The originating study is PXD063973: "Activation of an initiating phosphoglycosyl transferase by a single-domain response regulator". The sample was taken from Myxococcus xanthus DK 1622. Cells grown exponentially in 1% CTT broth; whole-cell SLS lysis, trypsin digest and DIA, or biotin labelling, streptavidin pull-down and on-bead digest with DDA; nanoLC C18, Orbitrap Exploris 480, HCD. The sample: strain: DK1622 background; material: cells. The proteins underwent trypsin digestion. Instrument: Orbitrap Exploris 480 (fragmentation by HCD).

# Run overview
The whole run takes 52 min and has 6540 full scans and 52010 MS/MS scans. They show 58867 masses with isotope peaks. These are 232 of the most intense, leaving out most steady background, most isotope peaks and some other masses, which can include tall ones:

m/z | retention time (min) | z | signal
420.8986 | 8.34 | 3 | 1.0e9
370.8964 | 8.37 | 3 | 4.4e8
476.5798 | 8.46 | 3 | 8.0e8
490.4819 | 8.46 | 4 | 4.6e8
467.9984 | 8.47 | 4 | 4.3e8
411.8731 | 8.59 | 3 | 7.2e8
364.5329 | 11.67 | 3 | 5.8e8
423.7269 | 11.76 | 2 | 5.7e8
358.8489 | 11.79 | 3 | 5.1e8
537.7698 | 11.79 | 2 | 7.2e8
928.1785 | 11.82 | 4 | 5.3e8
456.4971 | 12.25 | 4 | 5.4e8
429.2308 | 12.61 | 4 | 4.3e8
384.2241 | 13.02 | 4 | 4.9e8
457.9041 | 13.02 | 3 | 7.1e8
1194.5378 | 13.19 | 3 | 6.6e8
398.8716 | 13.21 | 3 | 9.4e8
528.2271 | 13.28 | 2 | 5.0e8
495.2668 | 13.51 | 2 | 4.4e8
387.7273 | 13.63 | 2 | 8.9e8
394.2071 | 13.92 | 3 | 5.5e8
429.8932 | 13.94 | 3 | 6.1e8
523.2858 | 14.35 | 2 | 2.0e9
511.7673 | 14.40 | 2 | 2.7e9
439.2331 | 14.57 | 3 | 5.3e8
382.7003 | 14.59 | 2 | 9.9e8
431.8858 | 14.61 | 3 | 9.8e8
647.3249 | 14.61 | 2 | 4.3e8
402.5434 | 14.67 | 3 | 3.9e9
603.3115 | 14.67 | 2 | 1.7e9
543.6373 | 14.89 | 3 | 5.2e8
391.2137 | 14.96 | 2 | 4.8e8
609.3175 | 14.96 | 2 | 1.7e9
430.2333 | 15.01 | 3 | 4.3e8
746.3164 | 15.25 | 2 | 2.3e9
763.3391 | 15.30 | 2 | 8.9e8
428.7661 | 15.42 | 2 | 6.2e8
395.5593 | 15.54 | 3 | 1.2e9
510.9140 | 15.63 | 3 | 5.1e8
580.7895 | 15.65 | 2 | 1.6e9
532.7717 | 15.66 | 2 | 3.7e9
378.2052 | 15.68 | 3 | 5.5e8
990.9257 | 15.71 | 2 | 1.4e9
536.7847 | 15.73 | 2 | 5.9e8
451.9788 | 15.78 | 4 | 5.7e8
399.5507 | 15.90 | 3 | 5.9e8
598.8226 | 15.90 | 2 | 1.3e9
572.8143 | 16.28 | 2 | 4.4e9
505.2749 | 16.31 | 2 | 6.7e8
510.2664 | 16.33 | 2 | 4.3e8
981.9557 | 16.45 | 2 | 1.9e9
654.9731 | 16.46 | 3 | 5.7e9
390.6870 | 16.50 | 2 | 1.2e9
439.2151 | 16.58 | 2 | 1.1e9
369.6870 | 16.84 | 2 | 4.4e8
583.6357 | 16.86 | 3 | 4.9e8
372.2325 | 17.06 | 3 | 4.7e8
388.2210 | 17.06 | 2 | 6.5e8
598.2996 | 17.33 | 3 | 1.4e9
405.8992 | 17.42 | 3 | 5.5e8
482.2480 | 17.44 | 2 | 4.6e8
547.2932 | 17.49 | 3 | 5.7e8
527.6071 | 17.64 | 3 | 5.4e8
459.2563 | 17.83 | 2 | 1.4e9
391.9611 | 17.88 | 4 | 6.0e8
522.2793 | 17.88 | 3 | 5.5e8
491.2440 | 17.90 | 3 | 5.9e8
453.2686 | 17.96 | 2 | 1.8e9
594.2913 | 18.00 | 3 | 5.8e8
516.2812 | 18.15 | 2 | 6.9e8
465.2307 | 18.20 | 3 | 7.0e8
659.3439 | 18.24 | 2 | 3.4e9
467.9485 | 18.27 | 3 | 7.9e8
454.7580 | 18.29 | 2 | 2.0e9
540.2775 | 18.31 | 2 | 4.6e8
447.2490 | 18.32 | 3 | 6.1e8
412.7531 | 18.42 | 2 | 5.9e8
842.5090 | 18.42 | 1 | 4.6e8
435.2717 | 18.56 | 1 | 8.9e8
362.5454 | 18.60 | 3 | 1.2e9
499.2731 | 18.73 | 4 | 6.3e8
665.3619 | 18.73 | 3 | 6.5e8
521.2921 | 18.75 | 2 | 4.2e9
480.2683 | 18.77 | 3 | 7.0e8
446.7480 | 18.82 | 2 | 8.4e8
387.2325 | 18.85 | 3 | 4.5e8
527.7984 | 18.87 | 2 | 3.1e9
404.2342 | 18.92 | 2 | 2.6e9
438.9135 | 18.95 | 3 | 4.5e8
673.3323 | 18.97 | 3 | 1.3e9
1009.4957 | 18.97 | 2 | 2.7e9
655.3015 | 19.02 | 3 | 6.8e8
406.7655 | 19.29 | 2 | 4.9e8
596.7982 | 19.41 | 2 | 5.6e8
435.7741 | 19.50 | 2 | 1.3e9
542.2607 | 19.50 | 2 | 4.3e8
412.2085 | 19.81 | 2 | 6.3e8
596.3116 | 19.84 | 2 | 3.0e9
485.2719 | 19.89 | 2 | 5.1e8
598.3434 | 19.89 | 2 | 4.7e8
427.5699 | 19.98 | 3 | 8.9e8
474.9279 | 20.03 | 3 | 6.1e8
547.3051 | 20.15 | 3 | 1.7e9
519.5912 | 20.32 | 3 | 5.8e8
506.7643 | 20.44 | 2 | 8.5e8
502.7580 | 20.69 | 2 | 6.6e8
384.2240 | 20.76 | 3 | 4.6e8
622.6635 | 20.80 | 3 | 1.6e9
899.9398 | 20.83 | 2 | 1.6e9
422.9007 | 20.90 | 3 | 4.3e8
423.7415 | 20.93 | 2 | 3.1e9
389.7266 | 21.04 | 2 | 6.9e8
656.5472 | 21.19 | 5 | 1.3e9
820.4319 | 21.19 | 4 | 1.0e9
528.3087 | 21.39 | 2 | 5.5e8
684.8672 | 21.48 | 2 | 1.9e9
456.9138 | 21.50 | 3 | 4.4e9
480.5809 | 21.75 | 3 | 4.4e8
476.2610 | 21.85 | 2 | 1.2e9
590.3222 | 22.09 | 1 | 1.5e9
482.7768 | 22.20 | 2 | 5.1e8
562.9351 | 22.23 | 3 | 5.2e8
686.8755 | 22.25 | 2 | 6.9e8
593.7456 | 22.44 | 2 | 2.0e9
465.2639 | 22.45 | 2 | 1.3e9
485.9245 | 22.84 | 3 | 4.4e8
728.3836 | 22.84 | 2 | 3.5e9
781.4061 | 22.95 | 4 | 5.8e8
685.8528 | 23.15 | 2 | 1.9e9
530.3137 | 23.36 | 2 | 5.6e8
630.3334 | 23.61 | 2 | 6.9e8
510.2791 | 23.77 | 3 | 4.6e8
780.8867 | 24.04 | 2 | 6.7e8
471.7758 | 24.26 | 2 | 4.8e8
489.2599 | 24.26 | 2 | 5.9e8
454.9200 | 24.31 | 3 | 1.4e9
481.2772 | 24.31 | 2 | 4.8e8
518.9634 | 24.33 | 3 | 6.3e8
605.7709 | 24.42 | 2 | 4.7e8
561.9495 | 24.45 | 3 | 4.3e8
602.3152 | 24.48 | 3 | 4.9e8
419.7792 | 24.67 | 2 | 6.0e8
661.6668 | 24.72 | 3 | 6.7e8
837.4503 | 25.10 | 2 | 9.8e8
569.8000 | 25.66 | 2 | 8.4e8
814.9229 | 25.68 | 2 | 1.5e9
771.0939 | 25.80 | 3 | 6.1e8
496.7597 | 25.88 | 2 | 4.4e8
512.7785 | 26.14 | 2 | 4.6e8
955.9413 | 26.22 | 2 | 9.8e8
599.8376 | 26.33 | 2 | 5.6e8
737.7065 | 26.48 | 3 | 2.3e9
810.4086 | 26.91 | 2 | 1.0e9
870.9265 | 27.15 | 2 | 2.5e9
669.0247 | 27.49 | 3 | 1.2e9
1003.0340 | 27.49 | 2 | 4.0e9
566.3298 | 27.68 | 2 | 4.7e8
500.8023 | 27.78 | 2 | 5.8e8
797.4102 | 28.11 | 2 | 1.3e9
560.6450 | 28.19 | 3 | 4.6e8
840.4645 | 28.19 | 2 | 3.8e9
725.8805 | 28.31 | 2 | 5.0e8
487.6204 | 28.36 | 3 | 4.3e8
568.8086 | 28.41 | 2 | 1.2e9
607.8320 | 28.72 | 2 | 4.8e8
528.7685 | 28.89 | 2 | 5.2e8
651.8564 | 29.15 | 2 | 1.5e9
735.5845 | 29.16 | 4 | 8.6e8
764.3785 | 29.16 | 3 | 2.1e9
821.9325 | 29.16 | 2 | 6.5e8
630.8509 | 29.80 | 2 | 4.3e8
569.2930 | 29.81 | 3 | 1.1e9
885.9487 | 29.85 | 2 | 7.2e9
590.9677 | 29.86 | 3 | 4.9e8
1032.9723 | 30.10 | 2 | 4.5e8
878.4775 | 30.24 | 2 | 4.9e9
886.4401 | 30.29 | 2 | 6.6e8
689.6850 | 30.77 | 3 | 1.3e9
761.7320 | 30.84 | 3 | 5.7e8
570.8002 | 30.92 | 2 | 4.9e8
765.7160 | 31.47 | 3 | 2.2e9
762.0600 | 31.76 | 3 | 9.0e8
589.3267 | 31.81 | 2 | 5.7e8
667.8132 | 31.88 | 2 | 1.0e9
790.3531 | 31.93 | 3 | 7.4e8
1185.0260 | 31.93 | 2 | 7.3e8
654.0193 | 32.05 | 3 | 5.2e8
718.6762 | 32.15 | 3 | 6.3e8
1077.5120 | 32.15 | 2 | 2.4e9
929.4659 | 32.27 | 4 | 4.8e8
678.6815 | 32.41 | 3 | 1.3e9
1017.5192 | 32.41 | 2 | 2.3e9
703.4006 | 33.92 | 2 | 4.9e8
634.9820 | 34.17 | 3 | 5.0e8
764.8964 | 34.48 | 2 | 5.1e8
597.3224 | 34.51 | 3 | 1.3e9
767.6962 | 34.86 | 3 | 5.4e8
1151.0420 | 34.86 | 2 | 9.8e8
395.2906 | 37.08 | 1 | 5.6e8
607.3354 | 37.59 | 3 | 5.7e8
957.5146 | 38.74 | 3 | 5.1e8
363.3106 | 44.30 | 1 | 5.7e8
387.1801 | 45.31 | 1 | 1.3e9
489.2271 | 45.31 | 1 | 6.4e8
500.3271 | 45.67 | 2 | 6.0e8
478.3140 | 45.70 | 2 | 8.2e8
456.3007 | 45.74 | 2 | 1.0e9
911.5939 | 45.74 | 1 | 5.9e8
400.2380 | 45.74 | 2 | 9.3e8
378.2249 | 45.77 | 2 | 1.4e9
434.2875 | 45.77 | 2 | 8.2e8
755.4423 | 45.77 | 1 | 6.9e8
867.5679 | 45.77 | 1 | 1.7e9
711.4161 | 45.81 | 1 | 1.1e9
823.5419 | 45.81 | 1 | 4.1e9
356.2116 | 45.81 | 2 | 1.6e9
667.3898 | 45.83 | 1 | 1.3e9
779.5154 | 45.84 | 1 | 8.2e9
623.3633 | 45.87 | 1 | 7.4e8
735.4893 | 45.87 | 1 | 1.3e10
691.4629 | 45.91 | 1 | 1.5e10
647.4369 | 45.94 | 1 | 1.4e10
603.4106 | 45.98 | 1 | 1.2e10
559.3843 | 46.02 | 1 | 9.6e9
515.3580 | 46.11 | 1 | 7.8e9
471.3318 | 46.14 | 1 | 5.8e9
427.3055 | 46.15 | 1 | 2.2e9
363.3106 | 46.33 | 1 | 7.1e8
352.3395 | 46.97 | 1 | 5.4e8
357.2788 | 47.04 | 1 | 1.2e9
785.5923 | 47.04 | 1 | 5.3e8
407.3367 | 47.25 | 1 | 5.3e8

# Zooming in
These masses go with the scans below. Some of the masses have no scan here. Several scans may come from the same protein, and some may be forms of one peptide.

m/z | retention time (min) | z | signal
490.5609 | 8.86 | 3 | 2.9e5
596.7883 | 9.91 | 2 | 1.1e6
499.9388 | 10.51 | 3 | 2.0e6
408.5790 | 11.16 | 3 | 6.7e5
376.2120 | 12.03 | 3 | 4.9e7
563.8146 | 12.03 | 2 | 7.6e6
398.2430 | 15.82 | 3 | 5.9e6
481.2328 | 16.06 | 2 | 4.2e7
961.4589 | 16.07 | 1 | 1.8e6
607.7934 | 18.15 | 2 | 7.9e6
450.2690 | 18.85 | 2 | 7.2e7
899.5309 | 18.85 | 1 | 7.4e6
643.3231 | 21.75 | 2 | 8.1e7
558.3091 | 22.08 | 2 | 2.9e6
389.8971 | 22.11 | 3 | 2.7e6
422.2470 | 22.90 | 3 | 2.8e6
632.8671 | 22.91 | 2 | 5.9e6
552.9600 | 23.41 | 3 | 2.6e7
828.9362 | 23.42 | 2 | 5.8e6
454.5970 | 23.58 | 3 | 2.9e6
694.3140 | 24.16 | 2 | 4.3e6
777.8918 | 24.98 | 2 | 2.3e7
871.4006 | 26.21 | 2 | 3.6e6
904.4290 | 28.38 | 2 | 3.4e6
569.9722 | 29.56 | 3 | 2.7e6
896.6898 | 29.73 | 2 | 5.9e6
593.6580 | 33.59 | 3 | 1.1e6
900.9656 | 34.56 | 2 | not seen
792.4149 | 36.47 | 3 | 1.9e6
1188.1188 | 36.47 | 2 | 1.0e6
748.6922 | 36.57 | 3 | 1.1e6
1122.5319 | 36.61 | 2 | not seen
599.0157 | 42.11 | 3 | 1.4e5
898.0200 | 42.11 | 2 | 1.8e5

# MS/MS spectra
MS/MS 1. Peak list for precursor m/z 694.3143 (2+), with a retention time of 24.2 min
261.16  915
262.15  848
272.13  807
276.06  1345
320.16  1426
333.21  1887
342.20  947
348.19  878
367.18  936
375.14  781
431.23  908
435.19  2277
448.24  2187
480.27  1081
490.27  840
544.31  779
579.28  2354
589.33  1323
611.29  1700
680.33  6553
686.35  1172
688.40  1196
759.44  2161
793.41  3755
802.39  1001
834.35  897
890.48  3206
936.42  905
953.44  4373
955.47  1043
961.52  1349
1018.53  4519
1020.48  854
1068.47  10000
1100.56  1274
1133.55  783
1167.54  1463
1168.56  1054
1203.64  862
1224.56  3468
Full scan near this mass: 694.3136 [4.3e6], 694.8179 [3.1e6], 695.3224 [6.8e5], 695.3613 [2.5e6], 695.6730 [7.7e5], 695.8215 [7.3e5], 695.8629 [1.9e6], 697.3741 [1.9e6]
Suggested sequence: YGVDC[+57.0215]LTMDVSK (99%)
What each peak is: {"y3": 333.21, "y4": 448.24, "y5": 579.28, "y6": 680.33, "y7": 793.41, "y8": 953.44, "y9": 1068.47, "y10": 1167.54, "y11": 1224.56, "b3": 320.16, "b4": 435.19, "y8-17": 936.42, "int(GVD)": 272.13, "int(DC[+57.0215])": 276.06, "int(VDC[+57.0215])": 375.14}

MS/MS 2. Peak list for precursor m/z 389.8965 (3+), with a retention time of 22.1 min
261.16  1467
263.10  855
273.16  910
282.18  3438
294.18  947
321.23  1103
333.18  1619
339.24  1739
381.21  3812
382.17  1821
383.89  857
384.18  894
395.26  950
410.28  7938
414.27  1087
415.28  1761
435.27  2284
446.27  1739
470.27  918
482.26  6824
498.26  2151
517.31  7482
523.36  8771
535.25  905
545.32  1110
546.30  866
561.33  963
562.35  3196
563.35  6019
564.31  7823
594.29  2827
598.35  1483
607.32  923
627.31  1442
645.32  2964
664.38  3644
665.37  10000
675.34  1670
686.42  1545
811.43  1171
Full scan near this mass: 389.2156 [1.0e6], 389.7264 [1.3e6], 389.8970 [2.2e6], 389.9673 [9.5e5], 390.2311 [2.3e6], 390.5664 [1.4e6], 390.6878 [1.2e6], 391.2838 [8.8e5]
Suggested sequence: KPLALYTFSK (99%)
What each peak is: {"y3": 381.21, "y4": 482.26, "y5": 645.32, "b3": 339.24, "b4": 410.28, "b5": 523.36, "b6": 686.42, "y5-18": 627.31, "y7-18": 811.43, "b3-18": 321.23, "prec-18(3+)": 383.89, "int(PLA)": 282.18, "int(PLAL)": 395.26}

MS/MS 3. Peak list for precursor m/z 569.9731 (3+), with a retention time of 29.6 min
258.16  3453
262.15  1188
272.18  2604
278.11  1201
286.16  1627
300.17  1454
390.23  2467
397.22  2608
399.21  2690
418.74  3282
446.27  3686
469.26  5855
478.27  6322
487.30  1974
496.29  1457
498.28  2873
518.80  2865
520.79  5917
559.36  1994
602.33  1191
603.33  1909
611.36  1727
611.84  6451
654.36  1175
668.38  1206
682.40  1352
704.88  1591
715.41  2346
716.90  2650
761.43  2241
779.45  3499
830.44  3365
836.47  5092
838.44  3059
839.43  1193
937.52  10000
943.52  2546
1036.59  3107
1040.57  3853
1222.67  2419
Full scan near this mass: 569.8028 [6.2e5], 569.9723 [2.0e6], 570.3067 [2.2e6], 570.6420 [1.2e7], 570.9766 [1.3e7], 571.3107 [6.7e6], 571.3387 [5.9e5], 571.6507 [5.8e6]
Suggested sequence: ADLVDHIQEQLGTLR (90%)
What each peak is: {"y4": 446.27, "y5": 559.36, "y12(2+)": 704.88, "y13(2+)": 761.43, "y9-17": 1040.57, "y9-17(2+)": 520.79}
Probably mixed in: GGYPIWVTGPALVHSR, charge 3, m/z 570.64; its peaks: y2 262.15, b3 278.11, y3 399.21, y4 498.28, y5 611.36, y6 682.40, y7 779.45, y8 836.47, y9 937.52, y10 1036.59, y11 1222.67

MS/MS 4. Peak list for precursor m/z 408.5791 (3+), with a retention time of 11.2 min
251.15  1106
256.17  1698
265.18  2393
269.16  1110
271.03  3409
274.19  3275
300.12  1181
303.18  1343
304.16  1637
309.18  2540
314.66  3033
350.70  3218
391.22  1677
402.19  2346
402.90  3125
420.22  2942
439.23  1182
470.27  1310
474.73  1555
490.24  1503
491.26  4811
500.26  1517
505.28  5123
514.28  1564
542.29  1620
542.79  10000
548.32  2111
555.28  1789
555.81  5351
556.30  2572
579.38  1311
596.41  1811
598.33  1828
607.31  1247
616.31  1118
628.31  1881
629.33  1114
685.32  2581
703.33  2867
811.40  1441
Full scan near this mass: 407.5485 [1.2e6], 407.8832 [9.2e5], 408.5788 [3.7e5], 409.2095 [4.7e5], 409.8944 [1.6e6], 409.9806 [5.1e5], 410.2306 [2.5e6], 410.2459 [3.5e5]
Suggested sequence: KGVVVLHATGSR (90%)
What each peak is: {"y4": 420.22, "y5": 491.26, "y6": 628.31, "y6(2+)": 314.66, "y9(2+)": 470.27, "y11(2+)": 548.32, "b6": 596.41, "b6-17": 579.38, "prec-17(3+)": 402.90, "int(GVV)": 256.17}

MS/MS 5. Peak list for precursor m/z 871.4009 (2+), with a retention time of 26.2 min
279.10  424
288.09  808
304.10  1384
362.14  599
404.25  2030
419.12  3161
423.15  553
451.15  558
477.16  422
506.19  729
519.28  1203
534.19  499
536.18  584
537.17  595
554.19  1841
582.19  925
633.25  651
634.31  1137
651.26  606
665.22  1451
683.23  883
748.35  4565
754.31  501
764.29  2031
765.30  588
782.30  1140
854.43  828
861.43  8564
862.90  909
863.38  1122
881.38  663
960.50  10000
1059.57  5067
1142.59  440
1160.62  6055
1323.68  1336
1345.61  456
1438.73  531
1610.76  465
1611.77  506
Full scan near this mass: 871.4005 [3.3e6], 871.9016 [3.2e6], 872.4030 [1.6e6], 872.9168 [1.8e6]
Suggested sequence: MGDDYTVVLNDDGLSK (99%)
What each peak is: {"y4": 404.25, "y5": 519.28, "y6": 634.31, "y7": 748.35, "y8": 861.43, "y9": 960.50, "y10": 1059.57, "y11": 1160.62, "y12": 1323.68, "y15": 1610.76, "b3": 304.10, "b4": 419.12, "b5": 582.19, "b6": 683.23, "b7": 782.30, "b6-18": 665.22, "b7-18": 764.29, "a5": 554.19, "a7": 754.31, "prec-17(2+)": 862.90, "int(DY)": 279.10, "int(GDDY)": 451.15, "y15 13C": 1611.77}

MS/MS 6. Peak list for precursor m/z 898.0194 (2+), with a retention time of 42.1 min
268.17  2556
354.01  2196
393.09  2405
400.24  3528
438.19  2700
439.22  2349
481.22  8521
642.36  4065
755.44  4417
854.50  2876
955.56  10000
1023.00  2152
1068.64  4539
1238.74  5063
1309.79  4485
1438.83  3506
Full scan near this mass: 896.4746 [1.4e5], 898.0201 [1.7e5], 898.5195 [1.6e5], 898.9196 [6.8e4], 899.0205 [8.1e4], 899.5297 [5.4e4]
Suggested sequence: LTAAEAGLLTVLELPAGR (99%)
What each peak is: {"y4": 400.24, "y6": 642.36, "y7": 755.44, "y8": 854.50, "y9": 955.56, "y10": 1068.64, "y12": 1238.74, "y13": 1309.79, "y14": 1438.83, "b3-18": 268.17}

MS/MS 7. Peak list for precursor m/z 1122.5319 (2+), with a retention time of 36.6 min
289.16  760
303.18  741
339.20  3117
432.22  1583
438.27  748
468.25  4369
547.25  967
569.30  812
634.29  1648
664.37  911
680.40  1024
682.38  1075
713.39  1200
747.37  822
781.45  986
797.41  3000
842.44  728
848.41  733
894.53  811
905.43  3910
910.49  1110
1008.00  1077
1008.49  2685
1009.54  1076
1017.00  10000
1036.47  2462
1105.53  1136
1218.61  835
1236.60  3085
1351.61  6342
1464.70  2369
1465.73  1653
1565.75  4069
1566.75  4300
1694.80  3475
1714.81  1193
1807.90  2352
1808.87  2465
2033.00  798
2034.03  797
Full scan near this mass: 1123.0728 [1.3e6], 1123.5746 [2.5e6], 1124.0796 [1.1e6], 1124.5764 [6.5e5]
Suggested sequence: MISQAFGYELFDEPVIDNR (60%)
What each peak is: {"y2": 289.16, "y6": 713.39, "y7": 842.44, "y13": 1566.75, "y14-18(2+)": 848.41}

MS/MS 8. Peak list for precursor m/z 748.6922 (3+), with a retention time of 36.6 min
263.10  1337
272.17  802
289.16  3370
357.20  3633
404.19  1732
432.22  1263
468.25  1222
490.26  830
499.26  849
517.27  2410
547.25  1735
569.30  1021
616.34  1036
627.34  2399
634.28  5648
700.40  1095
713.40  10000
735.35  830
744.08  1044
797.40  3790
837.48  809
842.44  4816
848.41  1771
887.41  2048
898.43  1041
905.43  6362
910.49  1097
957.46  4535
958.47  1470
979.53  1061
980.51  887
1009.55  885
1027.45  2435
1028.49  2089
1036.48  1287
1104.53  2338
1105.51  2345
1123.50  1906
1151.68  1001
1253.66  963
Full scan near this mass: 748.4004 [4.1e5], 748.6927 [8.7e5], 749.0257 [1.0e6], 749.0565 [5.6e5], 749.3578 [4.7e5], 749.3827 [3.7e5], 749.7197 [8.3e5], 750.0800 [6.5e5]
Suggested sequence: MISQAFGYELFDEPVIDNR (99%)
What each peak is: {"y2": 289.16, "y3": 404.19, "y4": 517.27, "y5": 616.34, "y6": 713.40, "y6(2+)": 357.20, "y7": 842.44, "y8": 957.46, "y9": 1104.53, "b7": 735.35, "b8": 898.43, "b9": 1027.45, "y4-18": 499.26, "y14-18(2+)": 848.41, "b10-17": 1123.50, "int(FD)": 263.10}

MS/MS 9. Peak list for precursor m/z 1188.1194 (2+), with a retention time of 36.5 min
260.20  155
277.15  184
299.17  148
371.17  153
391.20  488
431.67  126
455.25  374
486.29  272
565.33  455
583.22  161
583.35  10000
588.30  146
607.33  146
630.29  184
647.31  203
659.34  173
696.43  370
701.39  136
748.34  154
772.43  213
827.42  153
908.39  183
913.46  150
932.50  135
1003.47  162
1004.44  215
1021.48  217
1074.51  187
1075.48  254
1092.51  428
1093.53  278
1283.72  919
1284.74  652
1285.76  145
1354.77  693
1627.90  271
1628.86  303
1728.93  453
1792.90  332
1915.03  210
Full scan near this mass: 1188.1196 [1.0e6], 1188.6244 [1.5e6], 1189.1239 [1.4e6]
Suggested sequence: YLNAGQTC[+57.0215]IAPDYVLIPPELK (99%)
What each peak is: {"y2": 260.20, "y4": 486.29, "y5": 583.35, "y6": 696.43, "y11": 1283.72, "y12": 1354.77, "y14": 1627.90, "y15": 1728.93, "b2": 277.15, "b3": 391.20, "b6": 647.31, "b8": 908.39, "b9": 1021.48, "b10": 1092.51, "b16": 1792.90, "y5-18": 565.33, "b6-17": 630.29, "b9-18": 1003.47, "b9-17": 1004.44, "b10-18": 1074.51, "b10-17": 1075.48, "int(NAGQ)": 371.17, "int(PDYVL)": 588.30, "int(PDYVLI)": 701.39}

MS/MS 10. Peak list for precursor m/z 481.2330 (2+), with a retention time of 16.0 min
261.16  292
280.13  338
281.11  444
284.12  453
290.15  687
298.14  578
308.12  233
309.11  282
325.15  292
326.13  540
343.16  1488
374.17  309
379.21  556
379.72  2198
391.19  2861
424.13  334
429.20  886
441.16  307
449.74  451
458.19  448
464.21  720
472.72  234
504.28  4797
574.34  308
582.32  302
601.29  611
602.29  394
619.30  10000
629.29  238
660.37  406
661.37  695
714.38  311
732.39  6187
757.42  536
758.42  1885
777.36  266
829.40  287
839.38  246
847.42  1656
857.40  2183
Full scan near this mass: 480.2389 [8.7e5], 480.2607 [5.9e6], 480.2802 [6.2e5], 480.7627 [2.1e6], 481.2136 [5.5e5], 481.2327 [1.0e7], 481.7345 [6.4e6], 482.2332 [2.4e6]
Suggested sequence: NDLDLTDR (99%)
What each peak is: {"y2": 290.15, "y3": 391.19, "y4": 504.28, "y5": 619.30, "y6": 732.39, "y7": 847.42, "b3": 343.16, "b4": 458.19, "y3-17": 374.17, "y5-18": 601.29, "y6-18": 714.38, "y7-18": 829.40, "b3-18": 325.15, "b3-17": 326.13, "b4-17": 441.16, "prec-17(2+)": 472.72}

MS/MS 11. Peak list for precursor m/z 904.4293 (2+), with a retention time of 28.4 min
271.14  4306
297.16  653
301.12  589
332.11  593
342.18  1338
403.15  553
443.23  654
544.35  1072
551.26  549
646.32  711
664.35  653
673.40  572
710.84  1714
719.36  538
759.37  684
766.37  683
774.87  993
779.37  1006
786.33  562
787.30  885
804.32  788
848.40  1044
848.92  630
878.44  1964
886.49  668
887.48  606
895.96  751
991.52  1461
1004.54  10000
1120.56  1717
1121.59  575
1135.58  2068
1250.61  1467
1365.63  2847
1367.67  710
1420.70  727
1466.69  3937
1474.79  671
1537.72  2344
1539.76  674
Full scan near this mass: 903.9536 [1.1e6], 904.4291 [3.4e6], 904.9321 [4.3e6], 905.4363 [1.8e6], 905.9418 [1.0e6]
Suggested sequence: GNVATDDMPSFEANLVK (99%)
What each peak is: {"y5": 544.35, "y9": 1004.54, "y10": 1135.58, "y11": 1250.61, "y12": 1365.63, "y13": 1466.69, "y14": 1537.72, "b3": 271.14, "b4": 342.18, "b5": 443.23, "b8": 804.32, "b8-17": 787.30, "int(TDD)": 332.11}

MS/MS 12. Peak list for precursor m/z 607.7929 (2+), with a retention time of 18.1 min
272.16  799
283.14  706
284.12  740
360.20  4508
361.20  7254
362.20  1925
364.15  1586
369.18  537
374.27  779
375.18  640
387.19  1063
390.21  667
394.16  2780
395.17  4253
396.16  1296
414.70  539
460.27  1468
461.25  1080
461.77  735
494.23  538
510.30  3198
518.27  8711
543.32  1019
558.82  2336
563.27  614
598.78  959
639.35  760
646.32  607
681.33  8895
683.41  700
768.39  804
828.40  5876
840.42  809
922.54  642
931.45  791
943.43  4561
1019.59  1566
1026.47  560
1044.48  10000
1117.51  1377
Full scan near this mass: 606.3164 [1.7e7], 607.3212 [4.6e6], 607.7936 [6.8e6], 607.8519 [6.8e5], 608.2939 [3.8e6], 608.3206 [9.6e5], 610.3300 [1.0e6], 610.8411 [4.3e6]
Suggested sequence: AVTDFYGANTR (99%)
What each peak is: {"y3": 390.21, "y4": 461.25, "y5": 518.27, "y6": 681.33, "y7": 828.40, "y7(2+)": 414.70, "y8": 943.43, "y9": 1044.48, "b3": 272.16, "b4": 387.19, "y9-18": 1026.47, "y10-18(2+)": 563.27, "b4-18": 369.18, "prec-18(2+)": 598.78, "int(TDF)": 364.15}

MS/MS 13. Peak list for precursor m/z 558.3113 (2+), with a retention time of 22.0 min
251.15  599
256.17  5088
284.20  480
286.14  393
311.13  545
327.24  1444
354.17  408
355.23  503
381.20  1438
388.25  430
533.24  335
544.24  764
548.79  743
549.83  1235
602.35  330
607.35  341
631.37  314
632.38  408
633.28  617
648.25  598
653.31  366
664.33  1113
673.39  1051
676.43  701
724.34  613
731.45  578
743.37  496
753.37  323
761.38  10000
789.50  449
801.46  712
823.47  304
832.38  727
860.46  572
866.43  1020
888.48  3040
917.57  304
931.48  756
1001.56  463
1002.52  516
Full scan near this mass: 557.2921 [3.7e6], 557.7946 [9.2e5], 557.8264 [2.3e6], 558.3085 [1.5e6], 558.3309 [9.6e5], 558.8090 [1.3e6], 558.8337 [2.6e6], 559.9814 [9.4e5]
Suggested sequence: LAAVPPSFDAK (90%)
What each peak is: {"y6": 664.33, "y7": 761.38, "y7(2+)": 381.20, "y8": 860.46, "y9": 931.48, "y10": 1002.52, "b3": 256.17, "b4": 355.23, "y7-18": 743.37, "a4": 327.24, "int(PPSFD)": 544.24}

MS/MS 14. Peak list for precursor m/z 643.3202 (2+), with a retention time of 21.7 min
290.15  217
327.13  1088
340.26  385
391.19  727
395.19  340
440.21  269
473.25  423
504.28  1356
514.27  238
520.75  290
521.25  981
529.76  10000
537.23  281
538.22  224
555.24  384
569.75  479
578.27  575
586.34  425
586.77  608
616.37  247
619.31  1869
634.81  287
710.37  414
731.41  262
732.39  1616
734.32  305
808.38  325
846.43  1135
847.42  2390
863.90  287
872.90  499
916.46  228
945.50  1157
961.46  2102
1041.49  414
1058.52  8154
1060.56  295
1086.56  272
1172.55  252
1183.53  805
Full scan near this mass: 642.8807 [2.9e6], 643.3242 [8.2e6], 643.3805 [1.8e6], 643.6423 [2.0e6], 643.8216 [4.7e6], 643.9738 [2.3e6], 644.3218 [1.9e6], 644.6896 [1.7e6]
Against scan 10, this peptide measures about 324.17 Da heavier. The peaks in common include that scan's y2, y3, y4, y5, y6 and y7.
Suggested sequence: INPNDLDLTDR (99%)
What each peak is: {"y2": 290.15, "y3": 391.19, "y4": 504.28, "y5": 619.31, "y6": 732.39, "y7": 847.42, "y8": 961.46, "y9": 1058.52, "y9(2+)": 529.76, "y10": 1172.55, "y9-17": 1041.49, "y9-18(2+)": 520.75, "y9-17(2+)": 521.25, "y10-17(2+)": 578.27, "b5-17": 537.23, "prec-17(2+)": 634.81, "int(PND)": 327.13, "int(PNDL)": 440.21, "int(PNDLD)": 555.24}

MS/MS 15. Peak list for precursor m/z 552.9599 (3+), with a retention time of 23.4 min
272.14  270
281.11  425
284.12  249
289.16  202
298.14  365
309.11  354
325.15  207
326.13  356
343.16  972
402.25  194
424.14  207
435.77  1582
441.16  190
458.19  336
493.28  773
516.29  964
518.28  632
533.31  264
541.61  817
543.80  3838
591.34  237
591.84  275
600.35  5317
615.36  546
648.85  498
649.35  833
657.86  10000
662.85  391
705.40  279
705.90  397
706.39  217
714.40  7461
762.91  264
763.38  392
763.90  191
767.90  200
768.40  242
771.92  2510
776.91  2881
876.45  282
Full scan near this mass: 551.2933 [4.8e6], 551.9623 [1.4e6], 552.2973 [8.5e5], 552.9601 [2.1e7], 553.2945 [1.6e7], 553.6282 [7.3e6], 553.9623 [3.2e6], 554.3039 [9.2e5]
Suggested sequence: NDLDLTDRVVNINR (99%)
What each peak is: {"y2": 289.16, "y3": 402.25, "y4": 516.29, "y5": 615.36, "y7(2+)": 435.77, "y8(2+)": 493.28, "y9(2+)": 543.80, "y10(2+)": 600.35, "y11(2+)": 657.86, "y12(2+)": 714.40, "y13(2+)": 771.92, "b3": 343.16, "b4": 458.19, "y2-17": 272.14, "y10-18(2+)": 591.34, "y10-17(2+)": 591.84, "y11-18(2+)": 648.85, "y11-17(2+)": 649.35, "y12-18(2+)": 705.40, "y13-18(2+)": 762.91, "b3-18": 325.15, "b3-17": 326.13, "b4-17": 441.16, "y12-18(2+) 13C": 705.90}

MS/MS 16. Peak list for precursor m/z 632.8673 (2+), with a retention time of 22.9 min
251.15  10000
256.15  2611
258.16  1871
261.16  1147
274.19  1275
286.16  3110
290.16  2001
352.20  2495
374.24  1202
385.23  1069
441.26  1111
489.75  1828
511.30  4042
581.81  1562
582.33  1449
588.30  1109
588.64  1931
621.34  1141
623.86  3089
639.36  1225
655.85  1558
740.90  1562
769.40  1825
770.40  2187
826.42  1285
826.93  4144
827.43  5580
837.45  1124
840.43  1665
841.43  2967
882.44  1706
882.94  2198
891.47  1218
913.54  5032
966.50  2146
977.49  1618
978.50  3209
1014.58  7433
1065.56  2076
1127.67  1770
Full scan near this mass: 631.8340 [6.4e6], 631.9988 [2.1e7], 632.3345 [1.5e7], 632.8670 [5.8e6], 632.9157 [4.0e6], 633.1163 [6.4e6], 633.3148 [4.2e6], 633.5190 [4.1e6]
Suggested sequence: HLTPTVLELGGK (90%)
What each peak is: {"y3": 261.16, "y4": 374.24, "y9": 913.54, "y10": 1014.58, "y11": 1127.67, "b2": 251.15, "b3": 352.20, "prec-18(2+)": 623.86}

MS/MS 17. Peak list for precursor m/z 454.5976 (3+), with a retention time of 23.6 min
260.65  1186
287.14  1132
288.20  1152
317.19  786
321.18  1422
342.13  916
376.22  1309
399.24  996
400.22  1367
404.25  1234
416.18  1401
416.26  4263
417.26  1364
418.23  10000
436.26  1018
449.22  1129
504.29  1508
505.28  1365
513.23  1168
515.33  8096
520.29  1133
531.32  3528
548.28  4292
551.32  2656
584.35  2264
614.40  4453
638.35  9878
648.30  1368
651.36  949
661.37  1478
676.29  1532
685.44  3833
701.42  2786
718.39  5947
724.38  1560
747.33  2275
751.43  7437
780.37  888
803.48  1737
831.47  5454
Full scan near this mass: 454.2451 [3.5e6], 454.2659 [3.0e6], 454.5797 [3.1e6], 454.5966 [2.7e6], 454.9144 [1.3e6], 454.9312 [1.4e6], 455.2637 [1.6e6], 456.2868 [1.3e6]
Suggested sequence: YREVLGILPSSK (99%)
What each peak is: {"y3": 321.18, "y4": 418.23, "y5": 531.32, "y7": 701.42, "b3": 449.22, "b4": 548.28, "b5": 661.37, "b6": 718.39, "b7": 831.47, "y4-18": 400.22, "y8-17(2+)": 399.24, "a4": 520.29, "a7": 803.48}
Probably mixed in: TGQEPYAVVQLR, charge 3, m/z 454.25; its peaks: b3 287.14, y2 288.20, b4 416.18, y3 416.26, b5 513.23, y4 515.33, y5 614.40, b6 676.29, y6 685.44, b7 747.33

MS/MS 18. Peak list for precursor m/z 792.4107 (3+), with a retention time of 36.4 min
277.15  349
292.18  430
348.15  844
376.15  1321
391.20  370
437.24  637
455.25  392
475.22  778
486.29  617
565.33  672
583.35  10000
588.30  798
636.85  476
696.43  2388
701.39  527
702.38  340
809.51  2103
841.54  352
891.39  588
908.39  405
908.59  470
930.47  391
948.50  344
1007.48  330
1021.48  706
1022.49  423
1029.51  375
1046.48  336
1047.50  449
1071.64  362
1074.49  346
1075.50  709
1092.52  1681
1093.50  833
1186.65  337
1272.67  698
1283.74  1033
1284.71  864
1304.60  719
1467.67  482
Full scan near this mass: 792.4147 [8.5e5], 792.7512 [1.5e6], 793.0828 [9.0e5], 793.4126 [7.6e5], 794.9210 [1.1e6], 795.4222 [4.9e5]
Same neutral mass as scan 9, in a different charge state and at about the same time. Shared peaks include that scan's b3, b8, b9, b10, y4, y5, y6 and y11.
Suggested sequence: YLNAGQTC[+57.0215]IAPDYVLIPPELK (90%)
What each peak is: {"y4": 486.29, "y5": 583.35, "y5(2+)": 292.18, "y6": 696.43, "y7": 809.51, "y8": 908.59, "y9": 1071.64, "y10": 1186.65, "y11": 1283.74, "b2": 277.15, "b3": 391.20, "b8": 908.39, "b9": 1021.48, "b10": 1092.52, "b12": 1304.60, "b13": 1467.67, "y5-18": 565.33, "y17-18(2+)": 948.50, "b10-18": 1074.49, "b10-17": 1075.50, "int(PDY)": 376.15, "int(IPPE)": 437.24, "int(PDYV)": 475.22, "int(PDYVL)": 588.30, "int(PDYVLI)": 701.39}

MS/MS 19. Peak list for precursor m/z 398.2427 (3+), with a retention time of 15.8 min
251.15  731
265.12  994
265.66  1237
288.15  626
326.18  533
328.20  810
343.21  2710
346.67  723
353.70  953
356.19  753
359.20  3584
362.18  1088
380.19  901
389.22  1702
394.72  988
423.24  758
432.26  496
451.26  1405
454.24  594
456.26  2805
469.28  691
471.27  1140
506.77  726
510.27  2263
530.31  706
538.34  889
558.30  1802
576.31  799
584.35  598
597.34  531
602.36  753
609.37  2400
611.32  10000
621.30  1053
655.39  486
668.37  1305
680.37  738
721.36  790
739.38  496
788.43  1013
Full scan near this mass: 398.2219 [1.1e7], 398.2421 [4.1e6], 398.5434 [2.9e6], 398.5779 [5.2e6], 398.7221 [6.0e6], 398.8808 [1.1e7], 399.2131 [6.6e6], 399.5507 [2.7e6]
Suggested sequence: KGAAPLAIQPAR (90%)
What each peak is: {"y3": 343.21, "y4": 471.27, "y5": 584.35, "y6": 655.39, "b4": 328.20, "b6": 538.34, "b7": 609.37, "y3-17": 326.18, "y4-17": 454.24}

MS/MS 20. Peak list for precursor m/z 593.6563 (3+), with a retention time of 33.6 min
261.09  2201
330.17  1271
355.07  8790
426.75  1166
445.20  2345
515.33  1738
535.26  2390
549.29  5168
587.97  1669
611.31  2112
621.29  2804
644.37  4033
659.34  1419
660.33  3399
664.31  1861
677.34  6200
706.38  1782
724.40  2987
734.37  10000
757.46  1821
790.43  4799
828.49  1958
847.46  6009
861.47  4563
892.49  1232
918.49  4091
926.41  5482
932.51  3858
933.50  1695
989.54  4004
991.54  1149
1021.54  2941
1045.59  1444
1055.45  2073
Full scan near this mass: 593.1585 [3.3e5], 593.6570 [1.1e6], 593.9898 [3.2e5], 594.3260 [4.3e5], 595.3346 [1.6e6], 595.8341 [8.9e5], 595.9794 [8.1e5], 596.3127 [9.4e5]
Suggested sequence: KYEAEILAALQSDLSK (99%)
What each peak is: {"y5": 549.29, "y6": 677.34, "y7": 790.43, "y8": 861.47, "y9": 932.51, "y10": 1045.59, "b5": 621.29, "b6": 734.37, "b7": 847.46, "b8": 918.49, "b9": 989.54, "y6-18": 659.34, "y6-17": 660.33, "y6-18(2+)": 330.17, "a6": 706.38}

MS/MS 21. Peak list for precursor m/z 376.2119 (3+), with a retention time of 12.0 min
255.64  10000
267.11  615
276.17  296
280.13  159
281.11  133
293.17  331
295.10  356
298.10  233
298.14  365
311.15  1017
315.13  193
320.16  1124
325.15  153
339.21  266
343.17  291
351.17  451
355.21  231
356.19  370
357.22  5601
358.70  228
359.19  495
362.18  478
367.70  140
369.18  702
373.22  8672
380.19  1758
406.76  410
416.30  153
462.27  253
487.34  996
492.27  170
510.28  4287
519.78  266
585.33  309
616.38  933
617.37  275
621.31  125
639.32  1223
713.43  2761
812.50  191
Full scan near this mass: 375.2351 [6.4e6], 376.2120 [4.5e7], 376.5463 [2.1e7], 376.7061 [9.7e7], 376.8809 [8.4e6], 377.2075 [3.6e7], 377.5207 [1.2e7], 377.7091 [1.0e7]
Suggested sequence: ANEVPEAIRK (99%)
What each peak is: {"y3": 416.30, "y4": 487.34, "y5": 616.38, "y6": 713.43, "y6(2+)": 357.22, "y7": 812.50, "y7(2+)": 406.76, "b3": 315.13, "y8-18(2+)": 462.27, "y9-17(2+)": 519.78, "b3-17": 298.10, "int(PEA-18)": 280.13, "int(PEA)": 298.14}

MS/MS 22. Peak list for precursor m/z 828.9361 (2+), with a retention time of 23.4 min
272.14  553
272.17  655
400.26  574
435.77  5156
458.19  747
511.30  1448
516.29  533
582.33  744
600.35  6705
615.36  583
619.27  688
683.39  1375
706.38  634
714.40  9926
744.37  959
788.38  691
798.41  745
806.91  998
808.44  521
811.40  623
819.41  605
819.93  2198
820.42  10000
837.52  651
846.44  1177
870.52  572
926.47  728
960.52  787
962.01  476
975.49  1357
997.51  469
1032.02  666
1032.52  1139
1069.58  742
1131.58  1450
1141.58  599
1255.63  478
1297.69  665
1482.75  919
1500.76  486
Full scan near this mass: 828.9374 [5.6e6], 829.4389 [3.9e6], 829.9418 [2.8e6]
Same neutral mass as scan 15, in a different charge state and at about the same time. Recurring here: scan 15's b4, y4, y5, y7(2+), y10(2+) and y12(2+).
Suggested sequence: NDLDLTDRVVNINR (99%)
What each peak is: {"y4": 516.29, "y5": 615.36, "y7": 870.52, "y7(2+)": 435.77, "y10(2+)": 600.35, "y12(2+)": 714.40, "b4": 458.19, "b10": 1141.58, "b11": 1255.63, "b13": 1482.75, "y2-17": 272.14, "y9-17": 1069.58, "y11-17": 1297.69, "prec-18(2+)": 819.93, "prec-17(2+)": 820.42}

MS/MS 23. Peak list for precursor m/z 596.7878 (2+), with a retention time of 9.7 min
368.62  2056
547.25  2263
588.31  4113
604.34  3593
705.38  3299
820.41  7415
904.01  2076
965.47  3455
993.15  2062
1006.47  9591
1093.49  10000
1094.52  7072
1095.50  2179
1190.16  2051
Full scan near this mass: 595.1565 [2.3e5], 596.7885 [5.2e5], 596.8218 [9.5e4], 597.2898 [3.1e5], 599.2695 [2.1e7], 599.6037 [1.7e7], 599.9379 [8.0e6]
Suggested sequence: VSGEDTASEAVK (90%)
What each peak is: {"y6": 604.34, "y7": 705.38, "y8": 820.41, "y10": 1006.47, "y11": 1093.49, "y11(2+)": 547.25}

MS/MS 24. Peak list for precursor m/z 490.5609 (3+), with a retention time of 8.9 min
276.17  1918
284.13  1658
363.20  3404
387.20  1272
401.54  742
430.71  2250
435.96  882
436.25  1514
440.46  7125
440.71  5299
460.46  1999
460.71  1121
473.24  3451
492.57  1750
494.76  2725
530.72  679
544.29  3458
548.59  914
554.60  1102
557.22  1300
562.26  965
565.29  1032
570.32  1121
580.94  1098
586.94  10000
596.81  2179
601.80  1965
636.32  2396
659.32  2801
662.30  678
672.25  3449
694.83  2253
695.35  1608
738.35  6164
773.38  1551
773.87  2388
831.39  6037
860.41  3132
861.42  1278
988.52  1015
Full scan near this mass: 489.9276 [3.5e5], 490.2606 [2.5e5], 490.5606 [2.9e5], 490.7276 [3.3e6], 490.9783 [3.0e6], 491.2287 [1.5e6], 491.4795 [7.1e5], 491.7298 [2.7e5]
Suggested sequence: not identified

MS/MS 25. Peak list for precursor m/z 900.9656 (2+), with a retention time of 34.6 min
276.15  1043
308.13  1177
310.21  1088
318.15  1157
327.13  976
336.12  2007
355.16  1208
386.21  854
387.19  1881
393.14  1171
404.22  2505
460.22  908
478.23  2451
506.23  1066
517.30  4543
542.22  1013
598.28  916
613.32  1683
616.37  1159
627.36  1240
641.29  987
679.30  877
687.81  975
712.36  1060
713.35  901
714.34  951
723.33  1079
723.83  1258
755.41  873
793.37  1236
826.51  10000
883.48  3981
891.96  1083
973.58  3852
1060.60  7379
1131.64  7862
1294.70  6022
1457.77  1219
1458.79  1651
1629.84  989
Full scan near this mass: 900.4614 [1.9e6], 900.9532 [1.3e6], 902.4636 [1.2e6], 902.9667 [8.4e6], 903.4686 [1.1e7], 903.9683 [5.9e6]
Suggested sequence: GLN[+0.9840]GYYASFPLVIQEK at M+1 (90%)
What each peak is: {"y2": 276.15, "y3": 404.22, "y4": 517.30, "y5": 616.37, "y7": 826.51, "y8": 973.58, "y9": 1060.60, "y10": 1131.64, "y11": 1294.70, "y12": 1457.77, "y14": 1629.84, "b5": 506.23, "y3-18": 386.21, "y3-17": 387.19, "a5": 478.23, "prec-17(2+)": 891.96, "int(PLV)": 310.21, "int(YY)": 327.13, "int(N[+0.9840]GY)": 336.12}

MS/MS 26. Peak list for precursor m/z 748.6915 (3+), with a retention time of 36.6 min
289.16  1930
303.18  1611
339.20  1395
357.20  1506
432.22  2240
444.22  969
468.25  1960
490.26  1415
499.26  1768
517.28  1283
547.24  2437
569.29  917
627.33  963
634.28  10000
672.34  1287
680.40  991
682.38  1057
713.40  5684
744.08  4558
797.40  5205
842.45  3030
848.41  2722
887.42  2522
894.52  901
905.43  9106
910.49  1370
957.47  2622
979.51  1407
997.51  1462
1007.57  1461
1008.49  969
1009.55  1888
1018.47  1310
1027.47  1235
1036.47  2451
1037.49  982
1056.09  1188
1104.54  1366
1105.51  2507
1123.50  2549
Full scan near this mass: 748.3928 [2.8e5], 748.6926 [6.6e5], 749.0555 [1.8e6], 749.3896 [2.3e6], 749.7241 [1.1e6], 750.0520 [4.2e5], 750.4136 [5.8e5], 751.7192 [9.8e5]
Same precursor as scan 8 and at about the same time. Shared peaks include scan 8's y2, y4, y6, y6(2+), y8 and y9.
Suggested sequence: MISQAFGYELFDEPVIDNR (90%)
What each peak is: {"y2": 289.16, "y4": 517.28, "y6": 713.40, "y6(2+)": 357.20, "y8": 957.47, "y9": 1104.54, "y4-18": 499.26, "y14-18(2+)": 848.41}

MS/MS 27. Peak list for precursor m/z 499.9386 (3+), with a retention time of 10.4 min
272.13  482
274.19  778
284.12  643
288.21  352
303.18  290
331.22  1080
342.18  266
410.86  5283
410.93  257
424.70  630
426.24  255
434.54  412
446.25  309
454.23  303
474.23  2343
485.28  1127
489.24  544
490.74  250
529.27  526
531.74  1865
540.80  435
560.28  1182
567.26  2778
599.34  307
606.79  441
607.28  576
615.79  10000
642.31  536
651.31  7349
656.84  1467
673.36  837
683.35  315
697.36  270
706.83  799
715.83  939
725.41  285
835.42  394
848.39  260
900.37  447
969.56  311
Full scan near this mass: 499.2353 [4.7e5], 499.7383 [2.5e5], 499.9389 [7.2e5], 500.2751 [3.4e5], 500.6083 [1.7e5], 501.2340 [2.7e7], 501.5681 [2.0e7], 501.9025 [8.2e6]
Suggested sequence: GKDVEPAKLAGEQR (99%)
What each peak is: {"y2": 303.18, "y4": 489.24, "y5": 560.28, "y6": 673.36, "y9": 969.56, "y9(2+)": 485.28, "y11(2+)": 599.34, "y12(2+)": 656.84, "b5": 529.27, "b7": 697.36, "y5-17(2+)": 272.13, "y10-18(2+)": 540.80, "b3-17": 284.12}

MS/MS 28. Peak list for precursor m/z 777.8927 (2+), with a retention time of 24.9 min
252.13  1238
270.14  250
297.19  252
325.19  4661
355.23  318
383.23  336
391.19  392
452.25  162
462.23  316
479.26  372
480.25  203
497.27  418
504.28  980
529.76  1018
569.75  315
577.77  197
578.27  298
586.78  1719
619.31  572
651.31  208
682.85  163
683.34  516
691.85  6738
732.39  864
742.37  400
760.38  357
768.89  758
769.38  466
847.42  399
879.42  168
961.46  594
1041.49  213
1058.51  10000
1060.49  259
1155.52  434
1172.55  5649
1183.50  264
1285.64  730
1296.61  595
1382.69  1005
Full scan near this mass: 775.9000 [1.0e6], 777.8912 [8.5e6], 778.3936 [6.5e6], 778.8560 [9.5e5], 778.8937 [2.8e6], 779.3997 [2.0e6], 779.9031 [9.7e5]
Compared with scan 14, the neutral mass is about 269.14 Da heavier. The peaks in common include that scan's y4, y5, y6, y7, y8, y9, y9(2+) and y10.
Suggested sequence: ATPINPNDLDLTDR (99%)
What each peak is: {"y3": 391.19, "y4": 504.28, "y5": 619.31, "y6": 732.39, "y7": 847.42, "y8": 961.46, "y9": 1058.51, "y9(2+)": 529.76, "y10": 1172.55, "y10(2+)": 586.78, "y11": 1285.64, "y12": 1382.69, "y12(2+)": 691.85, "y13(2+)": 742.37, "b3": 270.14, "b4": 383.23, "b5": 497.27, "y9-17": 1041.49, "y10-17": 1155.52, "y10-18(2+)": 577.77, "y10-17(2+)": 578.27, "y12-18(2+)": 682.85, "y12-17(2+)": 683.34, "b3-18": 252.13, "b5-18": 479.26, "b5-17": 480.25, "a4": 355.23, "prec-18(2+)": 768.89, "prec-17(2+)": 769.38, "int(PIN)": 325.19, "int(PINPND)": 651.31}

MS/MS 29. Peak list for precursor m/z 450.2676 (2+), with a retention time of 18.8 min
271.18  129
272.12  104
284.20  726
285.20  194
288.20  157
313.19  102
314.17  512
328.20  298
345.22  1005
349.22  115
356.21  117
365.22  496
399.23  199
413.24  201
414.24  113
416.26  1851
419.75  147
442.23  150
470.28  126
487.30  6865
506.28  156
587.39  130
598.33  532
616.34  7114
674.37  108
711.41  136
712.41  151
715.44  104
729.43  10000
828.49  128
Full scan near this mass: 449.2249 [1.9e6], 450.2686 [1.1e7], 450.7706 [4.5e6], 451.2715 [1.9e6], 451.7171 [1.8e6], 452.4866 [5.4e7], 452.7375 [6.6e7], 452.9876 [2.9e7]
Suggested sequence: AVLEAAGIR (99%)
What each peak is: {"y2": 288.20, "y3": 345.22, "y4": 416.26, "y5": 487.30, "y6": 616.34, "y7": 729.43, "y7(2+)": 365.22, "y8": 828.49, "b3": 284.20, "b4": 413.24, "y2-17": 271.18, "y3-17": 328.20, "y4-17": 399.23, "y5-17": 470.28, "y6-18": 598.33, "y7-18": 711.41, "y7-18(2+)": 356.21, "int(EAA)": 272.12, "int(AAGI)": 313.19, "int(LEA)": 314.17}

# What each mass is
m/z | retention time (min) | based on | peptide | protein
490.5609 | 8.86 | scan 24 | unlabelled | -
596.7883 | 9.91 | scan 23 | VSGEDTASEAVK | rpoN
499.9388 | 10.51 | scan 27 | GKDVEPAKLAGEQR | rpsE
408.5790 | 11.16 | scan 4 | KGVVVLHATGSR | Uncharacterized protein (Q1D3D3)
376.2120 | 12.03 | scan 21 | ANEVPEAIRK | rpsE
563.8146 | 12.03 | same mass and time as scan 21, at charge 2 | ANEVPEAIRK | rpsE
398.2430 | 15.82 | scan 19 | KGAAPLAIQPAR | Aldehyde dehydrogenase (Q1CWX3)
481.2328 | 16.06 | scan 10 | NDLDLTDR | rpsE
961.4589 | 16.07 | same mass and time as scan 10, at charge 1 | NDLDLTDR | rpsE
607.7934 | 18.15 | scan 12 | AVTDFYGANTR | Aldehyde dehydrogenase (Q1CWX3)
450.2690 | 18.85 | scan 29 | AVLEAAGIR | rpsE
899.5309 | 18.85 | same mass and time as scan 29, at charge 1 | AVLEAAGIR | rpsE
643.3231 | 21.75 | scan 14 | INPNDLDLTDR | rpsE
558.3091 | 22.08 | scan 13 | LAAVPPSFDAK | Aldehyde dehydrogenase (Q1CWX3)
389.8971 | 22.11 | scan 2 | KPLALYTFSK | Aldehyde dehydrogenase (Q1CWX3)
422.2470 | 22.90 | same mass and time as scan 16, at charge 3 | HLTPTVLELGGK | Aldehyde dehydrogenase (Q1CWX3)
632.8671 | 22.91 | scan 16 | HLTPTVLELGGK | Aldehyde dehydrogenase (Q1CWX3)
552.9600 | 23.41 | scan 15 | NDLDLTDRVVNINR | rpsE
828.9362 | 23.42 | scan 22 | NDLDLTDRVVNINR | rpsE
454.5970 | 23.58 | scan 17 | YREVLGILPSSK | rpoN
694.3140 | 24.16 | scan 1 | YGVDC[+57.0215]LTMDVSK | Deoxynucleoside kinase family protein (Q1D963)
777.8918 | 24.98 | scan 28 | ATPINPNDLDLTDR | rpsE
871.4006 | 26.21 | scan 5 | MGDDYTVVLNDDGLSK | rpoN
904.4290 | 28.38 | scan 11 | GNVATDDMPSFEANLVK | rpoN
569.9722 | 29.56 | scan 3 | ADLVDHIQEQLGTLR | rpoN
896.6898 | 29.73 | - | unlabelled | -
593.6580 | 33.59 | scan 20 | KYEAEILAALQSDLSK | Aldehyde dehydrogenase (Q1CWX3)
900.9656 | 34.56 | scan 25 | GLN[+0.9840]GYYASFPLVIQEK at M+1 | Deoxynucleoside kinase family protein (Q1D963)
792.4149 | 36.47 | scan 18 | YLNAGQTC[+57.0215]IAPDYVLIPPELK | Aldehyde dehydrogenase (Q1CWX3)
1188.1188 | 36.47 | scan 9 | YLNAGQTC[+57.0215]IAPDYVLIPPELK | Aldehyde dehydrogenase (Q1CWX3)
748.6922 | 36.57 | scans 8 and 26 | MISQAFGYELFDEPVIDNR | Deoxynucleoside kinase family protein (Q1D963)
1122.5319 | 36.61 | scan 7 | MISQAFGYELFDEPVIDNR (uncertain) | Deoxynucleoside kinase family protein (Q1D963), if the peptide is right
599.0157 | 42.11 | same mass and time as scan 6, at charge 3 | LTAAEAGLLTVLELPAGR | Uncharacterized protein (Q1D3D3)
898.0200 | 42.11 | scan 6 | LTAAEAGLLTVLELPAGR | Uncharacterized protein (Q1D3D3)

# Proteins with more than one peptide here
- Scans 1, 8, 25 and 26: 3 peptides of Deoxynucleoside kinase family protein (MXAN_2591, Q1D963). These scans cover residues 28-46 and 165-192 of its 213 residues. Scan 7 may belong here too.
- Scans 2, 9, 12, 13, 16, 18, 19 and 20: 7 peptides of Aldehyde dehydrogenase (MXAN_6986, Q1CWX3). These scans cover residues 8-18, 52-67, 99-110, 216-227, 250-270, 280-290 and 373-382 of its 468 residues.
- Scans 3, 5, 11, 17 and 23: 5 peptides of RNA polymerase sigma-54 factor (rpoN, Q1DDF1). These scans cover residues 125-141, 143-157, 307-322, 438-449 and 489-500 of its 505 residues.
- Scans 4 and 6: 2 peptides of Uncharacterized protein (MXAN_4674, Q1D3D3). These scans cover residues 67-78 and 308-325 of its 325 residues.
- Scans 10, 14, 15, 21, 22, 27, 28 and 29: 7 peptides of Small ribosomal subunit protein uS5 (rpsE, Q1D758). These scans cover residues 2-21, 54-63, 114-122 and 159-172 of its 173 residues.